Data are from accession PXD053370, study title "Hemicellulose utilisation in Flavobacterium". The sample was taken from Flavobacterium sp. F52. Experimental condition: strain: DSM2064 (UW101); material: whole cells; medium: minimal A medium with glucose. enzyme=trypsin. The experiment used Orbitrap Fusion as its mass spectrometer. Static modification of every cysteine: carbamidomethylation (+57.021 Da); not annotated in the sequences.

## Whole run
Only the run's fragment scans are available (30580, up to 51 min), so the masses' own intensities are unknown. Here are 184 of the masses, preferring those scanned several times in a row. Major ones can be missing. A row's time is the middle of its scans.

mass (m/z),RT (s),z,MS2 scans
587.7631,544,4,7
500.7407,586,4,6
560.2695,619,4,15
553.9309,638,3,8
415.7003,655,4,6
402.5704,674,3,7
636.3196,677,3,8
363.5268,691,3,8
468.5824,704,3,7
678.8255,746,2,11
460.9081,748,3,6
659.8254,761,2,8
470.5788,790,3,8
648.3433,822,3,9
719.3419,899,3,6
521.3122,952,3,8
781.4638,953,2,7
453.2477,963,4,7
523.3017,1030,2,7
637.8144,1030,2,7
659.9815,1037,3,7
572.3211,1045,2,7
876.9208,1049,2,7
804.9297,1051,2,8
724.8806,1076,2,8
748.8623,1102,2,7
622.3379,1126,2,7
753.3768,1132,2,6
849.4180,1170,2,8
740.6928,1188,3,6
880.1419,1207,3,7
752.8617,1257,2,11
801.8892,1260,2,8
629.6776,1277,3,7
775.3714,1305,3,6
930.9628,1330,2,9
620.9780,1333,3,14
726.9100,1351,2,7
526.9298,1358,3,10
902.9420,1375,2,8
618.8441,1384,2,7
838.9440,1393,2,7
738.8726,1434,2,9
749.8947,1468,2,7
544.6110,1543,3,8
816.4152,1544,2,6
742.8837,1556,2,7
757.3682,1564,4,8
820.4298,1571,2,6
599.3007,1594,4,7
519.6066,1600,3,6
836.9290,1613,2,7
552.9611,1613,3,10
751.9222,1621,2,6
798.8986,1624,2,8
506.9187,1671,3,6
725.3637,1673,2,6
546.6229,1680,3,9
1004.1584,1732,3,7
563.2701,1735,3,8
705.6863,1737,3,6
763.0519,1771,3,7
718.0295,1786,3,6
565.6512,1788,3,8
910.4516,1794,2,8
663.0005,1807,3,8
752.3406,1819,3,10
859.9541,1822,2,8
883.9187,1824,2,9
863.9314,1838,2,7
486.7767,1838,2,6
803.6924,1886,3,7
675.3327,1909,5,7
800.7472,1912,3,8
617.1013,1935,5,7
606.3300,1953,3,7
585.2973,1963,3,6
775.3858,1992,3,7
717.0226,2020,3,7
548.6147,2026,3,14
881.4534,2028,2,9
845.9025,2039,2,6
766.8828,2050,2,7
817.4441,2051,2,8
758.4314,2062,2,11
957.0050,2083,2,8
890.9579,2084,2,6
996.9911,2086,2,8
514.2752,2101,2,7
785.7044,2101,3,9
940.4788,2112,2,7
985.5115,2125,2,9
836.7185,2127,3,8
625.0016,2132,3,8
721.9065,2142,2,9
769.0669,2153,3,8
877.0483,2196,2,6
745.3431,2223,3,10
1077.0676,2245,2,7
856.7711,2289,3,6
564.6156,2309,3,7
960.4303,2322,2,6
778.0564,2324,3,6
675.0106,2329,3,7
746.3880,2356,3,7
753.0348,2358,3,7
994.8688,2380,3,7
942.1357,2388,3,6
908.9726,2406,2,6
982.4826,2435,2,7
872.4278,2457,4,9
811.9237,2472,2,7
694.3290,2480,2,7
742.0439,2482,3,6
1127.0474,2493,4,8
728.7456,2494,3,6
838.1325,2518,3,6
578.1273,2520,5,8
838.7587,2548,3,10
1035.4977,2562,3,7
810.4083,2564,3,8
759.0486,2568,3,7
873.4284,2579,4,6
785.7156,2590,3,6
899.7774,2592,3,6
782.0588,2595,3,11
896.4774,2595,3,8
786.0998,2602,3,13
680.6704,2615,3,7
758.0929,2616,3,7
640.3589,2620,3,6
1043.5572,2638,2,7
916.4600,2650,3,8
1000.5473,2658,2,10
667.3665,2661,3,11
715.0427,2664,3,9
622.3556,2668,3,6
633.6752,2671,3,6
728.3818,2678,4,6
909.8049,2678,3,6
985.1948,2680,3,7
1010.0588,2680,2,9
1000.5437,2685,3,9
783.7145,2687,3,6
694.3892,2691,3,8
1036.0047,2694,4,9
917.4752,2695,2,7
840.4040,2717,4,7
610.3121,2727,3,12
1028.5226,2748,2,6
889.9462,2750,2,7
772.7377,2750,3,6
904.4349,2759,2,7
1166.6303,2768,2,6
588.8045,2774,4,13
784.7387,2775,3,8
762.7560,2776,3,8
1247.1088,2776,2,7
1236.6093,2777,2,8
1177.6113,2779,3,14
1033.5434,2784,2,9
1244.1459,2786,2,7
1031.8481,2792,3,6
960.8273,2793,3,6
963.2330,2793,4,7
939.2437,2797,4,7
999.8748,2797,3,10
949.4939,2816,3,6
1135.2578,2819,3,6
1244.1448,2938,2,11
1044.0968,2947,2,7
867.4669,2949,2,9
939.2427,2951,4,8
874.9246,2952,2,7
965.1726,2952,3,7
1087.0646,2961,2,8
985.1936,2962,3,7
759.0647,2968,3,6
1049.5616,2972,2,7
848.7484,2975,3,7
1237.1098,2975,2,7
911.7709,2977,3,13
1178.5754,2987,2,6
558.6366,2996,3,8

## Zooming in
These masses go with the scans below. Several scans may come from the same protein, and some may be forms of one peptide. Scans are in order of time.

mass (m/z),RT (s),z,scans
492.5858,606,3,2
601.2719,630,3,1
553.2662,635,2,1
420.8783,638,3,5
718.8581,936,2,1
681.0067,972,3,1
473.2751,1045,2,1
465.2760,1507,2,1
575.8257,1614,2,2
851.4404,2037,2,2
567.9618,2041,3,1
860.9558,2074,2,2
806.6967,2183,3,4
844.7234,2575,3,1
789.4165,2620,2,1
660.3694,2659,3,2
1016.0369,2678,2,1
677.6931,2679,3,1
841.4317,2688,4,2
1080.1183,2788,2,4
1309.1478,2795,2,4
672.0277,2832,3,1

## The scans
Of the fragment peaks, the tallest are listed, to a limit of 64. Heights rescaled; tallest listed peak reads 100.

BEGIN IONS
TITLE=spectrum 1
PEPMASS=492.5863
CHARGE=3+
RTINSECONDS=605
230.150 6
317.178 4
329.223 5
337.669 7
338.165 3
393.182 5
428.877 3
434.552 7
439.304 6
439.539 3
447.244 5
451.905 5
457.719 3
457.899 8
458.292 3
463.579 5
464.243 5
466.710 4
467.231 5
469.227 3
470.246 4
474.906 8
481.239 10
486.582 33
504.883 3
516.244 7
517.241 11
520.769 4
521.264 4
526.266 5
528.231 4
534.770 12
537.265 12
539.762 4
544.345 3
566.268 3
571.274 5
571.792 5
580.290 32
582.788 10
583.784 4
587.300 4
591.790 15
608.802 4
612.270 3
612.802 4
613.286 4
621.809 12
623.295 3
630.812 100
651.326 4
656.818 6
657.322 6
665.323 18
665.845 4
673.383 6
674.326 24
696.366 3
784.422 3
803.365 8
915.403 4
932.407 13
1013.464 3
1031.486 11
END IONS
Peptide: SKTKVEEHENFK 99%
Source protein: Glutamine synthetase (NU08_3716, A0A444VVB2, Flavobacterium anhuiense)
Labelled peaks:
  537.265 y4
  674.326 y5
  337.669 y5 2+
  803.365 y6
  932.407 y7
  466.710 y7 2+
  1031.486 y8
  516.244 y8 2+
  580.290 y9 2+
  630.812 y10 2+
  463.579 y11 3+
  317.178 b3
  544.345 b5
  673.383 b6
  470.246 b8 2+
  534.770 b9 2+
  591.790 b10 2+
  665.323 b11 2+
  393.182 y6-H2O 2+
  1013.464 y8-H2O
  571.274 y9-H2O 2+
  621.809 y10-H2O 2+
  784.422 b7-H2O
  582.788 b10-H2O 2+
  656.818 b11-NH3 2+
  486.582 parent-H2O 3+
  230.150 KT internal
  657.322 b11-NH3 2+ isotope

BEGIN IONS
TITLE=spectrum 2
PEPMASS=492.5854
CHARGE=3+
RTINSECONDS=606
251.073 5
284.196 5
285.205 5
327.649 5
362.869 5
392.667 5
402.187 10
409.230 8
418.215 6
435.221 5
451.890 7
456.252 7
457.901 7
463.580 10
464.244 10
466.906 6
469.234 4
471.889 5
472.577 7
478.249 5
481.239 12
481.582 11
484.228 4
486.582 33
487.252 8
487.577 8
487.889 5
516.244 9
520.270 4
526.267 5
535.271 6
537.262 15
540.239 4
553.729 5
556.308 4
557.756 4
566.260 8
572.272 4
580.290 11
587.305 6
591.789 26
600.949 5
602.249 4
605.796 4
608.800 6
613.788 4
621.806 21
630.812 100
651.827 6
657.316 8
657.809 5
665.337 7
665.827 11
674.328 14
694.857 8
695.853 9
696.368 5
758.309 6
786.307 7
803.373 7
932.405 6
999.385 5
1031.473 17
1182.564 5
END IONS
The same precursor as scan 1 and at about the same time. The peaks in common include scan 1's y4, y5, y6, y7, y8, y8 2+, y9 2+ and y10 2+.
Peptide: SKTKVEEHENFK 99%
Source protein: Glutamine synthetase (NU08_3716, A0A444VVB2, Flavobacterium anhuiense)
Labelled peaks:
  537.262 y4
  674.328 y5
  803.373 y6
  402.187 y6 2+
  932.405 y7
  1031.473 y8
  516.244 y8 2+
  580.290 y9 2+
  630.812 y10 2+
  694.857 y11 2+
  1182.564 b10
  591.789 b10 2+
  665.337 b11 2+
  621.806 y10-H2O 2+
  486.582 parent-H2O 3+

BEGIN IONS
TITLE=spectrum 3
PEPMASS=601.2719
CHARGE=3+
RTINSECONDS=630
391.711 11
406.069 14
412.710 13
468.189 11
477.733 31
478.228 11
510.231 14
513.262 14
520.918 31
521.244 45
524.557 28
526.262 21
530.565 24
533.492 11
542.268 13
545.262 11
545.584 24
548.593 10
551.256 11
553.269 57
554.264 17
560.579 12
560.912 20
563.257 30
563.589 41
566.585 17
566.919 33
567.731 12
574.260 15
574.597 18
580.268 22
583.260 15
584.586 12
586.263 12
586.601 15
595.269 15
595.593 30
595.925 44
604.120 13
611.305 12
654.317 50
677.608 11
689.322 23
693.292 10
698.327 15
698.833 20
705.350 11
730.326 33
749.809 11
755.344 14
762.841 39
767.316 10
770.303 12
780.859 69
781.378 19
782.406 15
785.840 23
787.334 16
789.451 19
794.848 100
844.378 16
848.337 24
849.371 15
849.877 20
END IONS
Peptide: not identified

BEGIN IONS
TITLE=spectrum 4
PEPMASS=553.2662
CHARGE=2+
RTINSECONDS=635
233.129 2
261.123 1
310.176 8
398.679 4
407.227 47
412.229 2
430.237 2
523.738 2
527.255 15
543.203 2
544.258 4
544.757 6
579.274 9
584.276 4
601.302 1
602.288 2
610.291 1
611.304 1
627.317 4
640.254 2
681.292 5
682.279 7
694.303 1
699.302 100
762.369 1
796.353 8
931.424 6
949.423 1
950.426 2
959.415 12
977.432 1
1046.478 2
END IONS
Peptide: RPASN[Deamidated]GDPYK 99%
Source protein: Glutamine synthetase (NU08_3716, A0A444VVB2, Flavobacterium anhuiense)
Labelled peaks:
  310.176 y2
  407.227 y3
  579.274 y5
  694.303 y6
  949.423 y9
  412.229 b4
  527.255 b5
  584.276 b6
  699.302 b7
  796.353 b8
  398.679 b8 2+
  959.415 b9
  681.292 b7-H2O
  682.279 b7-NH3
  931.424 a9
  544.258 parent-H2O 2+
  544.757 parent-NH3 2+
  233.129 PY-CO internal
  261.123 PY internal
  543.203 PASN[Deamidated]GD internal

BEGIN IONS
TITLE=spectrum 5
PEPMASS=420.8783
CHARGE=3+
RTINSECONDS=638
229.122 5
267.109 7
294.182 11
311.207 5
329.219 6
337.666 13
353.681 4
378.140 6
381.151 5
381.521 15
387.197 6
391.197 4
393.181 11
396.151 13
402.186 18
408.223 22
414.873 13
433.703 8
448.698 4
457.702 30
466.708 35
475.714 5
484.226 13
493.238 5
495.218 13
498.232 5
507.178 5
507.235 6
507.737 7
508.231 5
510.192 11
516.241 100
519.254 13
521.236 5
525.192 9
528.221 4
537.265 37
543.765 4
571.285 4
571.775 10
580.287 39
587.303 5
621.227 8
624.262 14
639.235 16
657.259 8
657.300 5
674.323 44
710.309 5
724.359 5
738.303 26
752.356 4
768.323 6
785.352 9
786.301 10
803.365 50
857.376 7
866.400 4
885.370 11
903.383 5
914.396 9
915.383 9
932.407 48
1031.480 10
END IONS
Relative to scan 2, the neutral mass is about 215.12 Da lighter. Shared peaks include that scan's y4, y5, y6, y6 2+, y7, y8, y8 2+ and y9 2+. Moved by the same mass, divided by the ion's charge: scan 2's b10 2+ to 484.226 (b8 2+ here).
Peptide: TKVEEHENFK 99%
Source protein: Glutamine synthetase (NU08_3716, A0A444VVB2, Flavobacterium anhuiense)
Labelled peaks:
  294.182 y2
  408.223 y3
  537.265 y4
  674.323 y5
  337.666 y5 2+
  803.365 y6
  402.186 y6 2+
  932.407 y7
  466.708 y7 2+
  1031.480 y8
  516.241 y8 2+
  580.287 y9 2+
  387.197 y9 3+
  329.219 b3
  587.303 b5
  724.359 b6
  484.226 b8 2+
  391.197 y3-NH3
  519.254 y4-H2O
  657.300 y5-NH3
  785.352 y6-H2O
  393.181 y6-H2O 2+
  914.396 y7-H2O
  915.383 y7-NH3
  457.702 y7-H2O 2+
  507.235 y8-H2O 2+
  571.285 y9-H2O 2+
  571.775 y9-NH3 2+
  311.207 b3-H2O
  353.681 b6-H2O 2+
  475.714 b8-NH3 2+
  414.873 parent-H2O 3+
  267.109 EH internal
  378.140 EEH-H2O internal
  381.151 HEN internal
  396.151 EEH internal
  495.218 VEEH internal
  510.192 EHEN internal
  525.192 EEHE internal
  528.221 HENF internal
  507.737 y8-H2O 2+ isotope

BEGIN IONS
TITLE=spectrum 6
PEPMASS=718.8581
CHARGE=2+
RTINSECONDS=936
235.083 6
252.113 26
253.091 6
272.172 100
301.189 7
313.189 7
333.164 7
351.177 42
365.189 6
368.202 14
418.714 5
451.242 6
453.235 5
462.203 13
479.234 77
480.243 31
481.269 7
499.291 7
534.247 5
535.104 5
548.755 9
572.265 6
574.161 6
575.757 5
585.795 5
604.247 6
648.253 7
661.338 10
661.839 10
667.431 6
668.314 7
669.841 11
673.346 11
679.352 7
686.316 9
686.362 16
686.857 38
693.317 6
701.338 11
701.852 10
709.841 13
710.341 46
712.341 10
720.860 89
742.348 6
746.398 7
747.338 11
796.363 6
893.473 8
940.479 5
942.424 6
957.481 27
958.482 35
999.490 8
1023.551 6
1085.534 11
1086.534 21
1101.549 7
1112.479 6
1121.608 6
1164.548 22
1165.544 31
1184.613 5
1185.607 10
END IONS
Peptide: not identified
Part of the spectrum fits: NHVQPIGM[Oxidation]GVDPR [z=2] - y2 272.172, b3 351.177, b4 479.234, b7 746.398, y9 957.481, y10 1085.534, b11 1164.548, y11 1184.613

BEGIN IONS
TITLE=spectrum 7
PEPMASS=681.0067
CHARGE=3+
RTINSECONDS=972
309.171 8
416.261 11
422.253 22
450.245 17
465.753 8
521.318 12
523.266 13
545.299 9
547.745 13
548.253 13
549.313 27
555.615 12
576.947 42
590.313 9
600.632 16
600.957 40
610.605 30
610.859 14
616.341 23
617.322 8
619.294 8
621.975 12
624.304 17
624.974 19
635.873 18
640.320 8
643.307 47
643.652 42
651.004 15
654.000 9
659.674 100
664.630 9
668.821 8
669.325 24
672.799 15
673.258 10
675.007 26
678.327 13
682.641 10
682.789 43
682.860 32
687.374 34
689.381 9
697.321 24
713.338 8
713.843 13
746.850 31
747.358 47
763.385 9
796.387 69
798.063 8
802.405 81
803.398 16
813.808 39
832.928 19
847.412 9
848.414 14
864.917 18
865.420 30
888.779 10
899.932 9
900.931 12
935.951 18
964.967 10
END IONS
Peptide: LGAAHVVNSM[Oxidation]DKDAAEQIR 99%
Labelled peaks:
  416.261 y3
  545.299 y4
  616.341 y5
  687.374 y6
  802.405 y7
  465.753 y8 2+
  523.266 y9 2+
  697.321 y12 2+
  746.850 y13 2+
  796.387 y14 2+
  864.917 y15 2+
  935.951 y17 2+
  624.304 y17 3+
  450.245 b5
  549.313 b6
  713.338 b14 2+
  547.745 b11-NH3 2+
  668.821 b13-H2O 2+
  422.253 a5
  521.318 a6
  659.674 parent-CH4SO 3+
  675.007 parent-H2O 3+
  713.843 b14 2+ isotope
  747.358 y13 2+ isotope
  865.420 y15 2+ isotope

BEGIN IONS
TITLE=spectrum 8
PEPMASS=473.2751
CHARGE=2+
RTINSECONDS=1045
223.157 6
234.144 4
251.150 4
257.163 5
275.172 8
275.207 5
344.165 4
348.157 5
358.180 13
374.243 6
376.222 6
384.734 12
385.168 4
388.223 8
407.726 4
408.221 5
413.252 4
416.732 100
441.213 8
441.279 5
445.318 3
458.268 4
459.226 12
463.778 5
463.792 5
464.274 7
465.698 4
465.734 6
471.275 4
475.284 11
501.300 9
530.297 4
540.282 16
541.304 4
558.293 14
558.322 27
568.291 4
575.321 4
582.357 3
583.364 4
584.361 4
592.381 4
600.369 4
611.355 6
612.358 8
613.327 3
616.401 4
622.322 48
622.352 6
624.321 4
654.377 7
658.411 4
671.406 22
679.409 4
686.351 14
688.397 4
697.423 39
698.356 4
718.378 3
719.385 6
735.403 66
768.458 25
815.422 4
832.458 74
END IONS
Peptide: IPLM[Oxidation]TVQK 99%
Source protein: Glutamine synthetase (NU08_3716, A0A444VVB2, Flavobacterium anhuiense)
Labelled peaks:
  275.172 y2
  374.243 y3
  475.284 y4
  622.322 y5
  735.403 y6
  832.458 y7
  416.732 y7 2+
  458.268 y4-NH3
  558.322 y5-CH4SO
  671.406 y6-CH4SO
  718.378 y6-NH3
  768.458 y7-CH4SO
  815.422 y7-NH3
  384.734 y7-CH4SO 2+
  407.726 y7-H2O 2+
  408.221 y7-NH3 2+
  464.274 parent-H2O 2+
  348.157 M[Oxidation]TV internal
  358.180 PLM[Oxidation] internal
  459.226 PLM[Oxidation]T internal
  558.293 PLM[Oxidation]TV internal
  686.351 PLM[Oxidation]TVQ internal

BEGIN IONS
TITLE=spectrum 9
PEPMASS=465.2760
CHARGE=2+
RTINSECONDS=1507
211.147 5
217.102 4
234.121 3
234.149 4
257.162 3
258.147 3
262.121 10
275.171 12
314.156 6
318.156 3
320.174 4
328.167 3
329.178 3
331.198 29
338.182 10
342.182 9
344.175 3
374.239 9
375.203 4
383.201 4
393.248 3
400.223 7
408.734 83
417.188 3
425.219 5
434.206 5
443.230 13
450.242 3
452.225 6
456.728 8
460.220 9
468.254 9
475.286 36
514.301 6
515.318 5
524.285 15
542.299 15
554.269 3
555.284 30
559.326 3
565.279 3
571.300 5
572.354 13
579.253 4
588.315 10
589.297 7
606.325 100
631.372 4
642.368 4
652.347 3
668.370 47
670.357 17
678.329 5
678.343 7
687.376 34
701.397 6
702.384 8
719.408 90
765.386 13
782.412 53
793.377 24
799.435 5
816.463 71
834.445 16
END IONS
Compared with scan 8, this peptide measures about 16.00 Da lighter. Recurring here: that scan's y2, y3 and y4. Moved by the same mass, divided by the ion's charge: scan 8's y5 to 606.325, y6 to 719.408, y7 to 816.463, y7 2+ to 408.734.
Peptide: IPLMTVQK 99%
Source protein: Glutamine synthetase (NU08_3716, A0A444VVB2, Flavobacterium anhuiense)
Labelled peaks:
  275.171 y2
  374.239 y3
  475.286 y4
  606.325 y5
  719.408 y6
  816.463 y7
  408.734 y7 2+
  211.147 b2
  257.162 y2-H2O
  258.147 y2-NH3
  588.315 y5-H2O
  589.297 y5-NH3
  701.397 y6-H2O
  702.384 y6-NH3
  799.435 y7-NH3
  400.223 y7-NH3 2+
  329.178 TVQ internal
  342.182 PLM internal
  443.230 PLMT internal
  460.220 MTVQ internal
  542.299 PLMTV internal
  670.357 PLMTVQ internal

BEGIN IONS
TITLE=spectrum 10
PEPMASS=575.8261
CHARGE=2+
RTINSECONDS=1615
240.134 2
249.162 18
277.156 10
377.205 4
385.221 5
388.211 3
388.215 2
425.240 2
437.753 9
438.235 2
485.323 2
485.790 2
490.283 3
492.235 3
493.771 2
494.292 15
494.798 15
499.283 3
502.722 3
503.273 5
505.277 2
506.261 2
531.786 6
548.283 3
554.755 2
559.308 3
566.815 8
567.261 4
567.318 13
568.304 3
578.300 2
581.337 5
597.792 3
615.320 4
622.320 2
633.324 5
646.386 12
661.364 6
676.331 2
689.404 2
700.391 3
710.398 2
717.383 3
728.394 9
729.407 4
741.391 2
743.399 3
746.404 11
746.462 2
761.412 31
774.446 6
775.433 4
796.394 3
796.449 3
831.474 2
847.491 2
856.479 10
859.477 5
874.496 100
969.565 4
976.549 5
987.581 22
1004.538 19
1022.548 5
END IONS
Peptide: YLLDRLTEK 99%
Source protein: Glutamine synthetase (NU08_3716, A0A444VVB2, Flavobacterium anhuiense)
Labelled peaks:
  377.205 y3
  490.283 y4
  646.386 y5
  761.412 y6
  874.496 y7
  437.753 y7 2+
  987.581 y8
  494.292 y8 2+
  277.156 b2
  661.364 b5
  774.446 b6
  1004.538 b8
  743.399 y6-H2O
  856.479 y7-H2O
  969.565 y8-H2O
  493.771 b8-H2O 2+
  249.162 a2
  976.549 a8
  566.815 parent-H2O 2+
  567.318 parent-NH3 2+
  494.798 y8 2+ isotope

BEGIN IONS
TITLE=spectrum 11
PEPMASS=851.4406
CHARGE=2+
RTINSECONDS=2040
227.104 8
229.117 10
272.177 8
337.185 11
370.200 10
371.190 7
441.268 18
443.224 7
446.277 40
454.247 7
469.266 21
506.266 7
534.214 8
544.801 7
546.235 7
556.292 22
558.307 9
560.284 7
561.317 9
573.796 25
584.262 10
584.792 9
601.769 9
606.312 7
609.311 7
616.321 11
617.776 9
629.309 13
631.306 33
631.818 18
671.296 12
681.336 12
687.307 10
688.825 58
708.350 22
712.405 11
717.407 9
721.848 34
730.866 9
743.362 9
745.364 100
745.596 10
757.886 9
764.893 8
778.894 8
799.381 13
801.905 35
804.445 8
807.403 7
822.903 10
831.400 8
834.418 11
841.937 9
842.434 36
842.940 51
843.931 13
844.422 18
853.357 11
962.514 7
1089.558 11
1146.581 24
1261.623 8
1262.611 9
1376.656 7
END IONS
Peptide: VLIDDGGEVSRDWLK 99%
Labelled peaks:
  446.277 y3
  717.407 y5
  804.445 y6
  1089.558 y9
  1146.581 y10
  573.796 y10 2+
  1261.623 y11
  631.306 y11 2+
  1376.656 y12
  688.825 y12 2+
  745.364 y13 2+
  801.905 y14 2+
  441.268 b4
  556.292 b5
  799.381 b8
  721.848 b13 2+
  842.434 parent-H2O 2+
  842.940 parent-NH3 2+
  229.117 ID internal

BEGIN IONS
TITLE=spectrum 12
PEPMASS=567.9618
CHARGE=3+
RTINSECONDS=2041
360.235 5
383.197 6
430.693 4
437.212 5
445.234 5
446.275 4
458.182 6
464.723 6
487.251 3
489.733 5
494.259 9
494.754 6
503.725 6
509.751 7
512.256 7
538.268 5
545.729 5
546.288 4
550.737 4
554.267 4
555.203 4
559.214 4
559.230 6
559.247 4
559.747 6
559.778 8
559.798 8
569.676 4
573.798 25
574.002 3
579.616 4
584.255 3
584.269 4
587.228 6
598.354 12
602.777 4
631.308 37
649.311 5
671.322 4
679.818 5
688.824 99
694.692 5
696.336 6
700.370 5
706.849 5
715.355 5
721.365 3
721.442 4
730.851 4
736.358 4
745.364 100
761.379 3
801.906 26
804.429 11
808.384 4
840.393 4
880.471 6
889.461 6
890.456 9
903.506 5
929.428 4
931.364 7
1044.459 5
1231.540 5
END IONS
The same neutral mass as scan 11, at another charge and at about the same time. Shared peaks include scan 11's y3, y6, y10 2+, y11 2+, y12 2+, y13 2+ and y14 2+.
Peptide: VLIDDGGEVSRDWLK 99%
Labelled peaks:
  446.275 y3
  804.429 y6
  903.506 y7
  573.798 y10 2+
  631.308 y11 2+
  688.824 y12 2+
  745.364 y13 2+
  801.906 y14 2+
  700.370 y5-NH3
  679.818 y12-H2O 2+
  736.358 y13-H2O 2+

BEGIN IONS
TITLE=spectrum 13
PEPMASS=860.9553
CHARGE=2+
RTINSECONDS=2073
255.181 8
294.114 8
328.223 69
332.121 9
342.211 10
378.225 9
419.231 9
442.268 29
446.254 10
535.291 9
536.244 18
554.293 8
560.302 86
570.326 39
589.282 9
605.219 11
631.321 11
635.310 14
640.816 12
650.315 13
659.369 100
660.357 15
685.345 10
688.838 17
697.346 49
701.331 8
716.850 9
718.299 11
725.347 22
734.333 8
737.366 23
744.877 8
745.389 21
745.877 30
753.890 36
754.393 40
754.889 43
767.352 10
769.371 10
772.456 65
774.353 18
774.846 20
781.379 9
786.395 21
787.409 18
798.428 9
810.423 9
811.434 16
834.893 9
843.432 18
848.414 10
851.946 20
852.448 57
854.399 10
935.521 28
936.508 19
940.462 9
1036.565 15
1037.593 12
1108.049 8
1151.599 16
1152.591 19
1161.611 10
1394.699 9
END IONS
Peptide: TLINQDTYLVNGELK 99%
Labelled peaks:
  446.254 y4
  560.302 y5
  659.369 y6
  772.456 y7
  935.521 y8
  1036.565 y9
  1151.599 y10
  697.346 y12 2+
  753.890 y13 2+
  810.423 y14 2+
  328.223 b3
  442.268 b4
  570.326 b5
  685.345 b6
  786.395 b7
  1161.611 b10
  378.225 y7-NH3 2+
  631.321 y11-H2O 2+
  688.838 y12-NH3 2+
  744.877 y13-H2O 2+
  745.389 y13-NH3 2+
  769.371 b7-NH3
  851.946 parent-H2O 2+
  852.448 parent-NH3 2+
  754.393 y13 2+ isotope
  754.889 y13 2+ 2nd isotope

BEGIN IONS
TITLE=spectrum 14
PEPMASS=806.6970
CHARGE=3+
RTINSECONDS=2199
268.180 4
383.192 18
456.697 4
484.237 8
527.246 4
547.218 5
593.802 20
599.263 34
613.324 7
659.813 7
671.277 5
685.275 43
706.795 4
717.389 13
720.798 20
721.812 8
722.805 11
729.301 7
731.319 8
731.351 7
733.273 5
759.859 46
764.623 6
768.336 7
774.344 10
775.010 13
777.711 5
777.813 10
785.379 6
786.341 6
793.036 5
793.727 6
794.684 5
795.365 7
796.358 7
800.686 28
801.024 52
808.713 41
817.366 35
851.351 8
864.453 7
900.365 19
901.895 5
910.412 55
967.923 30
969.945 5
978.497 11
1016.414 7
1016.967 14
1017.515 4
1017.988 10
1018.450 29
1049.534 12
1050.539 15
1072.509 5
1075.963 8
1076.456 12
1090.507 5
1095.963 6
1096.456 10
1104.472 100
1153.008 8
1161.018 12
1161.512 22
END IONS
Peptide: PLGDTDWNGSGM[Oxidation]HANFSNNVLR 85%
Source protein: Glutamine synthetase (NU08_3716, A0A444VVB2, Flavobacterium anhuiense)
Labelled peaks:
  659.813 y11 2+
  817.366 y15 2+
  910.412 y16 2+
  967.923 y17 2+
  1018.450 y18 2+
  1075.963 y19 2+
  1104.472 y20 2+
  1161.018 y21 2+
  774.344 y21 3+
  383.192 b4
  484.237 b5
  599.263 b6
  1016.414 b19 2+
  1017.515 y9-NH3
  785.379 y15-CH4SO 2+
  901.895 y16-NH3 2+
  1095.963 y20-NH3 2+
  800.686 parent-H2O 3+
  801.024 parent-NH3 3+
  1076.456 y19 2+ isotope
  1096.456 y20-NH3 2+ isotope
  1161.512 y21 2+ isotope

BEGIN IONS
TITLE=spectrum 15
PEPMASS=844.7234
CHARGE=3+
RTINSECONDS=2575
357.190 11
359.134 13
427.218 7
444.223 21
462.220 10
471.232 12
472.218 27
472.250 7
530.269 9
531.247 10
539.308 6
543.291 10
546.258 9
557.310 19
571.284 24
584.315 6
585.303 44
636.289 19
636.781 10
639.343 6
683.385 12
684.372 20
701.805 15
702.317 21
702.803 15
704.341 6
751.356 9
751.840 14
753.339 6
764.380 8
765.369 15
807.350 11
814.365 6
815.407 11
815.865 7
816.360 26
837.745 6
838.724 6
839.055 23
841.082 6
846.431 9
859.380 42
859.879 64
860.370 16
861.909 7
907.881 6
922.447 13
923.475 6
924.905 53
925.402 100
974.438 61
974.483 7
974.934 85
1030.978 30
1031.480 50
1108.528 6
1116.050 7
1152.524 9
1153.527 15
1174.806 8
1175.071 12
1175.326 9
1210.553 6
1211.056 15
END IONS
Peptide: IN[Deamidated]GWLVMSEVMYADGTPHPSNGR 95%
Source protein: Glutamine synthetase (NU08_3716, A0A444VVB2, Flavobacterium anhuiense)
Labelled peaks:
  530.269 y5
  764.380 y7
  922.447 y9
  1108.528 y11
  636.289 y12 2+
  701.805 y13 2+
  751.356 y14 2+
  815.865 y15 2+
  859.380 y16 2+
  924.905 y17 2+
  974.438 y18 2+
  1030.978 y19 2+
  1152.524 y21 2+
  472.218 b4
  585.303 b5
  684.372 b6
  815.407 b7
  1031.480 b9
  807.350 y15-NH3 2+
  444.223 a4
  557.310 a5
  838.724 parent-H2O 3+
  839.055 parent-NH3 3+
  357.190 GWL internal
  359.134 N[Deamidated]GW internal
  859.879 y16 2+ isotope
  925.402 y17 2+ isotope
  974.934 y18 2+ isotope

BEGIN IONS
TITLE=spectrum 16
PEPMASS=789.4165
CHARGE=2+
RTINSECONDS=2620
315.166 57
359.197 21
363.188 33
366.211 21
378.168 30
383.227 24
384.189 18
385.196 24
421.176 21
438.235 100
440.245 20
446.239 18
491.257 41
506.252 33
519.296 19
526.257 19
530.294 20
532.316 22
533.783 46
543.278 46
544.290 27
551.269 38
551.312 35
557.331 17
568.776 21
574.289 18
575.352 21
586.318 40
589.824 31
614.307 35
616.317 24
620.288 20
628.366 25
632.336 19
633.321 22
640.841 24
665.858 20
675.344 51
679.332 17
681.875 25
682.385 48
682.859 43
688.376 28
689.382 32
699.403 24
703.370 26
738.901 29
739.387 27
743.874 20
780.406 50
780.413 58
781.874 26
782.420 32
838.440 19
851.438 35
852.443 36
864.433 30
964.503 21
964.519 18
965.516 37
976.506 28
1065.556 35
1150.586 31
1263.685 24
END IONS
Peptide: TNVLDAIYHLAYGK 99%
Source protein: DNA replication and repair protein RecF (recF, A0ABY0M4A0, Flavobacterium anhuiense)
Labelled peaks:
  438.235 y4
  551.312 y5
  688.376 y6
  851.438 y7
  964.519 y8
  1150.586 y10
  1263.685 y11
  632.336 y11 2+
  681.875 y12 2+
  738.901 y13 2+
  315.166 b3
  543.278 b5
  614.307 b6
  526.257 b5-NH3
  679.332 b12-NH3 2+
  586.318 a6
  780.413 parent-H2O 2+
  852.443 y7 isotope

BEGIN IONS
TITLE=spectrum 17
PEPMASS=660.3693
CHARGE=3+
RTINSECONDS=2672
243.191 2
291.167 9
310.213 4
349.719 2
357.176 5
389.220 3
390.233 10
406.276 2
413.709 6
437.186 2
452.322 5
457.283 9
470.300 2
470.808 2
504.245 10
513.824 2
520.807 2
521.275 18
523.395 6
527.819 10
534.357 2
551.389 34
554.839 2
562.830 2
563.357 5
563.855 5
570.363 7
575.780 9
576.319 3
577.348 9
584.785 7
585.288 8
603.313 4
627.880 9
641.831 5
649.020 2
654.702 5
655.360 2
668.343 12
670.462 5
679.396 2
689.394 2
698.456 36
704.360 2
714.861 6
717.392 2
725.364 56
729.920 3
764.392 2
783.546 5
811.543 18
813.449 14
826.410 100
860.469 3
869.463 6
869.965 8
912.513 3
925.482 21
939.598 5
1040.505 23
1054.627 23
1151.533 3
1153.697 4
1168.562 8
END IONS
Peptide: KIPLVFLQDVTGFMVGSK 99%
Source protein: Acetyl-CoA carboxylase, carboxyltransferase component (SAMN02927916_1388, A0ABY0LKX6, Flavobacterium anhuiense)
Labelled peaks:
  291.167 y3
  390.233 y4
  521.275 y5
  668.343 y6
  725.364 y7
  826.410 y8
  413.709 y8 2+
  925.482 y9
  1040.505 y10
  1168.562 y11
  584.785 y11 2+
  714.861 y13 2+
  764.392 y14 2+
  869.463 y16 2+
  452.322 b4
  551.389 b5
  698.456 b6
  811.543 b7
  406.276 b7 2+
  939.598 b8
  470.300 b8 2+
  1054.627 b9
  527.819 b9 2+
  1153.697 b10
  577.348 b10 2+
  627.880 b11 2+
  729.920 b13 2+
  504.245 y5-NH3
  1151.533 y11-NH3
  575.780 y11-H2O 2+
  523.395 a5
  670.462 a6
  783.546 a7
  654.702 parent-NH3 3+
  310.213 PLV internal
  357.176 LQD internal
  389.220 FLQ internal
  437.186 TGFM internal
  457.283 PLVF internal
  570.363 PLVFL internal
  585.288 y11 2+ isotope
  869.965 y16 2+ isotope

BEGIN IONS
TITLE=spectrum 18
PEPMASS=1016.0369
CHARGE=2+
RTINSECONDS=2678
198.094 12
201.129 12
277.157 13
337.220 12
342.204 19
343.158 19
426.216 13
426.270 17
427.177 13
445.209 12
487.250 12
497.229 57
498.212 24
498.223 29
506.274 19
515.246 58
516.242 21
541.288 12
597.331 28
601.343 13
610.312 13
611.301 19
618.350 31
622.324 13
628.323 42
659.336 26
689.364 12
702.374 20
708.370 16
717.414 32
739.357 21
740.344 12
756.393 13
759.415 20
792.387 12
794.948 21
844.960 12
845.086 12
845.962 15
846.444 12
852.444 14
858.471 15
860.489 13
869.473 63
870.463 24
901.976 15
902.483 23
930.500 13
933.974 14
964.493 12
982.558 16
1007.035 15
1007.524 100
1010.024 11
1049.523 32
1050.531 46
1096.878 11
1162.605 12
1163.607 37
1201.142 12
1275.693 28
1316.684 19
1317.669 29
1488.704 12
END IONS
Peptide: DLNTALQIISTTYHLEAK 90%
Source protein: Fec operon regulator FecR (BB050_03938, A0AAC9D5D6, Flavobacterium anhuiense)
Labelled peaks:
  597.331 y5
  1049.523 y9
  1162.605 y10
  1275.693 y11
  702.374 y12 2+
  844.960 y15 2+
  901.976 y16 2+
  343.158 b3
  515.246 b5
  628.323 b6
  756.393 b7
  869.473 b8
  982.558 b9
  427.177 b4-NH3
  497.229 b5-H2O
  498.223 b5-NH3
  610.312 b6-H2O
  611.301 b6-NH3
  739.357 b7-NH3
  852.444 b8-NH3
  933.974 b17-H2O 2+
  487.250 a5
  1007.035 parent-H2O 2+
  1007.524 parent-NH3 2+
  426.270 ALQI internal
  902.483 y16 2+ isotope

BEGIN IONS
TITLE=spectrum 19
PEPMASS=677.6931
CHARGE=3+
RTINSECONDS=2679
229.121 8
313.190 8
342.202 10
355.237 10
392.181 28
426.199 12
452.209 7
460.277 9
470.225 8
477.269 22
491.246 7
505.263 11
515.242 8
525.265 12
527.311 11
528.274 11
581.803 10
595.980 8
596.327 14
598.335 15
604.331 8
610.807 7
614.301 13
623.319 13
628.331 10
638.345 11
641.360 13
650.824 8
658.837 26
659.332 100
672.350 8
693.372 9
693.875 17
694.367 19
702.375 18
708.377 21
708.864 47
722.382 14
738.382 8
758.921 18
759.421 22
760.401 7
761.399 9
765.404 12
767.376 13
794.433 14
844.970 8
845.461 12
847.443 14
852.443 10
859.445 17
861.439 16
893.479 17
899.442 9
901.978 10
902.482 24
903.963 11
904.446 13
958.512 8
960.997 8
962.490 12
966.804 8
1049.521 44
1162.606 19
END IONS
Same neutral mass as scan 18, in a different charge state and at about the same time. Shared peaks include that scan's b5, b6, y9, y10, y12 2+, y15 2+ and y16 2+.
Peptide: DLNTALQIISTTYHLEAK 99%
Source protein: Fec operon regulator FecR (BB050_03938, A0AAC9D5D6, Flavobacterium anhuiense)
Labelled peaks:
  460.277 y4
  760.401 y6
  861.439 y7
  962.490 y8
  1049.521 y9
  525.265 y9 2+
  1162.606 y10
  581.803 y10 2+
  638.345 y11 2+
  702.375 y12 2+
  758.921 y13 2+
  794.433 y14 2+
  844.970 y15 2+
  901.978 y16 2+
  958.512 y17 2+
  229.121 b2
  515.242 b5
  628.331 b6
  693.372 y12-H2O 2+
  693.875 y12-NH3 2+
  893.479 y16-NH3 2+
  426.199 b4-H2O
  738.382 b7-H2O
  852.443 b8-NH3
  759.421 y13 2+ isotope

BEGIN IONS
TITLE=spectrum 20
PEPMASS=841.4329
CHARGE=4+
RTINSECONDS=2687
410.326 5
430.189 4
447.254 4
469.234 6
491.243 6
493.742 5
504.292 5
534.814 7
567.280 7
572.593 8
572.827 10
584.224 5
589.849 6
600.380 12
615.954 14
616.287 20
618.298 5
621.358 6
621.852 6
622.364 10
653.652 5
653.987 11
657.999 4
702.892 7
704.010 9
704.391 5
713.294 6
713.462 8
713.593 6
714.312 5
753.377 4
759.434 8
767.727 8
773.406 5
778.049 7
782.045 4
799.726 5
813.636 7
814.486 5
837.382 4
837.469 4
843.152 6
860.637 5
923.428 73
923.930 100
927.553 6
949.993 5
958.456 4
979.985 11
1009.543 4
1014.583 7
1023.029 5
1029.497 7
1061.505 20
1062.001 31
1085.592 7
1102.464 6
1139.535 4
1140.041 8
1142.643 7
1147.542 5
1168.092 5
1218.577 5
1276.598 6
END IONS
Peptide: LPIIYLVDSAGVYLPMQDEIFPDKEHFGR 90%
Source protein: Acetyl-CoA carboxylase, carboxyltransferase component (SAMN02927916_1388, A0ABY0LKX6, Flavobacterium anhuiense)
Labelled peaks:
  773.406 y6
  923.428 y15 2+
  615.954 y15 3+
  979.985 y16 2+
  653.652 y16 3+
  1061.505 y17 2+
  1139.535 y19 2+
  1218.577 y21 2+
  600.380 b5
  713.462 b6
  927.553 b8
  1014.583 b9
  1142.643 b11
  714.312 PMQDEI internal
  616.287 y15 3+ isotope
  923.930 y15 2+ isotope
  1062.001 y17 2+ isotope
  1140.041 y19 2+ isotope

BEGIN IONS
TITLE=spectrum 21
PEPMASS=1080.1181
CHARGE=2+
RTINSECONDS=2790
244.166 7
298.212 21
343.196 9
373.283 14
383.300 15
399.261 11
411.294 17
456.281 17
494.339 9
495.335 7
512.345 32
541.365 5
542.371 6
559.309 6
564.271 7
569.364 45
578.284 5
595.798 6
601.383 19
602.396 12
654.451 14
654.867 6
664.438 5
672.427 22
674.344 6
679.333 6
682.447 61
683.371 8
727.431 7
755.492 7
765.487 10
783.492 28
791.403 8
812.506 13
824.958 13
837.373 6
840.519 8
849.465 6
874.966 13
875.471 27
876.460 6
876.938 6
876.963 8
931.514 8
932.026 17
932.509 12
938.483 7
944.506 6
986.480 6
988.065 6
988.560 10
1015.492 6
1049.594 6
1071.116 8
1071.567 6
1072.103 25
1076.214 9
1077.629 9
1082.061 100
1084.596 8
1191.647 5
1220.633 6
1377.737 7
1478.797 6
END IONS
Peptide: IALITGITGQDGAYLADLLLK 99%
Labelled peaks:
  373.283 y3
  601.383 y5
  672.427 y6
  1191.647 y11
  874.966 y17 2+
  931.514 y18 2+
  988.065 y19 2+
  298.212 b3
  411.294 b4
  512.345 b5
  569.364 b6
  682.447 b7
  783.492 b8
  840.519 b9
  494.339 b5-H2O
  664.438 b7-H2O
  765.487 b8-H2O
  383.300 a4
  541.365 a6
  654.451 a7
  1071.116 parent-H2O 2+
  399.261 ALIT internal
  988.560 y19 2+ isotope

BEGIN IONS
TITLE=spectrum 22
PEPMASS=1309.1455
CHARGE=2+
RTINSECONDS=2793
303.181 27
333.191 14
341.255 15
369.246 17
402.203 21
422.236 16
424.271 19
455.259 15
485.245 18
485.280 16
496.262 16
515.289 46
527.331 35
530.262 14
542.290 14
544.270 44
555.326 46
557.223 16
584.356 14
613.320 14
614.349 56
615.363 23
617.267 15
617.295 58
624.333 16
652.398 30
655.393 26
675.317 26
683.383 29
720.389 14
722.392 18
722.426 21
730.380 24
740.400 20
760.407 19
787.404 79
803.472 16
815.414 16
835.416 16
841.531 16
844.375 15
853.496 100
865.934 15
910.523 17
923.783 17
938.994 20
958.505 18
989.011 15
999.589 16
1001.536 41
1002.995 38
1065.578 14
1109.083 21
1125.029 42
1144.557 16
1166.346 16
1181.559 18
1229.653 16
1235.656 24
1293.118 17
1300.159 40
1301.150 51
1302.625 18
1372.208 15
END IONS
Peptide: VGVIWGAGIGGLETFQEEVMYYAK 90%
Labelled peaks:
  544.270 y4
  675.317 y5
  1125.029 y20 2+
  1181.559 y21 2+
  369.246 b4
  555.326 b5
  683.383 b7
  740.400 b8
  853.496 b9
  910.523 b10
  722.392 b8-H2O
  341.255 a4
  527.331 a5
  655.393 a7
  1300.159 parent-H2O 2+

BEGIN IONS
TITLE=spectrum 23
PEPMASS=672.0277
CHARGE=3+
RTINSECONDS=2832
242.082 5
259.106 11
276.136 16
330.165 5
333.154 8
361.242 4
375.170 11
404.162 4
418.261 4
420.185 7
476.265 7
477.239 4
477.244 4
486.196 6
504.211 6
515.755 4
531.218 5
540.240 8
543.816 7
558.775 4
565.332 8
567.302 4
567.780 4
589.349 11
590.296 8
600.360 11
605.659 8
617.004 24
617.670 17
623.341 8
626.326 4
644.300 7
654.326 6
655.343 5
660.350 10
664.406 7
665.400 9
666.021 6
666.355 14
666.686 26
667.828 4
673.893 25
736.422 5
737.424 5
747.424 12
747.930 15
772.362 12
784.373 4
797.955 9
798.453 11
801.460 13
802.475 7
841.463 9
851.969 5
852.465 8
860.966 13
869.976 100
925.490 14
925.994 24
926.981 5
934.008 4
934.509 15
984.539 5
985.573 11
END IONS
Peptide: FQGSTFFLTLAHVFSLAK 99%
Labelled peaks:
  418.261 y4
  565.332 y5
  664.406 y6
  801.460 y7
  985.573 y9
  543.816 y10 2+
  600.360 y11 2+
  673.893 y12 2+
  747.424 y13 2+
  797.955 y14 2+
  841.463 y15 2+
  869.976 y16 2+
  934.008 y17 2+
  276.136 b2
  333.154 b3
  420.185 b4
  860.966 y16-H2O 2+
  259.106 b2-NH3
  504.211 b5-NH3
  925.490 b17-H2O 2+
  666.021 parent-H2O 3+
  666.355 parent-NH3 3+
  666.686 parent-NH3 3+ isotope
  747.930 y13 2+ isotope
  798.453 y14 2+ isotope
  925.994 b17-H2O 2+ isotope

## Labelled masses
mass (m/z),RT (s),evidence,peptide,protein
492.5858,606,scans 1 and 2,SKTKVEEHENFK,Glutamine synthetase (A0A444VVB2)
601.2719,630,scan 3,unknown,-
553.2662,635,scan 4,RPASN[Deamidated]GDPYK,Glutamine synthetase (A0A444VVB2)
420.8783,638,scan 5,TKVEEHENFK,Glutamine synthetase (A0A444VVB2)
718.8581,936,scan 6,unknown,-
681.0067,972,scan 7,LGAAHVVNSM[Oxidation]DKDAAEQIR,-
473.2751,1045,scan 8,IPLM[Oxidation]TVQK,Glutamine synthetase (A0A444VVB2)
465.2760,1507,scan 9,IPLMTVQK,Glutamine synthetase (A0A444VVB2)
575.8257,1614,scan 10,YLLDRLTEK,Glutamine synthetase (A0A444VVB2)
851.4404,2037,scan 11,VLIDDGGEVSRDWLK,-
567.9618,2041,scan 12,VLIDDGGEVSRDWLK,-
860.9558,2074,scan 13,TLINQDTYLVNGELK,-
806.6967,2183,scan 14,PLGDTDWNGSGM[Oxidation]HANFSNNVLR,Glutamine synthetase (A0A444VVB2)
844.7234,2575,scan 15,IN[Deamidated]GWLVMSEVMYADGTPHPSNGR,Glutamine synthetase (A0A444VVB2)
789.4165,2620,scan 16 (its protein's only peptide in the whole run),TNVLDAIYHLAYGK,recF (rests on one peptide)
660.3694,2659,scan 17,KIPLVFLQDVTGFMVGSK,"Acetyl-CoA carboxylase, carboxyltransferase component (A0ABY0LKX6)"
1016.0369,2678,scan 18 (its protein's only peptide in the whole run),DLNTALQIISTTYHLEAK,Fec operon regulator FecR (A0AAC9D5D6) (rests on one peptide)
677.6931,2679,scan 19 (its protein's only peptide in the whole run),DLNTALQIISTTYHLEAK,Fec operon regulator FecR (A0AAC9D5D6) (rests on one peptide)
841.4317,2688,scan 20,LPIIYLVDSAGVYLPMQDEIFPDKEHFGR,"Acetyl-CoA carboxylase, carboxyltransferase component (A0ABY0LKX6)"
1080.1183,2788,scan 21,IALITGITGQDGAYLADLLLK,-
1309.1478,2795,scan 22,VGVIWGAGIGGLETFQEEVMYYAK,-
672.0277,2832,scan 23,FQGSTFFLTLAHVFSLAK,-

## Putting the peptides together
- Scans 1, 2, 4, 5, 8, 9, 10, 14 and 15: 7 peptides of Glutamine synthetase (NU08_3716, A0A444VVB2, Flavobacterium anhuiense). These scans cover residues 22-33, 73-95, 200-208, 219-240, 299-306 and 316-325 of its 338 residues.
- Scans 17 and 20: 2 peptides of Acetyl-CoA carboxylase, carboxyltransferase component (SAMN02927916_1388, A0ABY0LKX6, Flavobacterium anhuiense). These scans cover residues 129-157 and 373-390 of its 542 residues.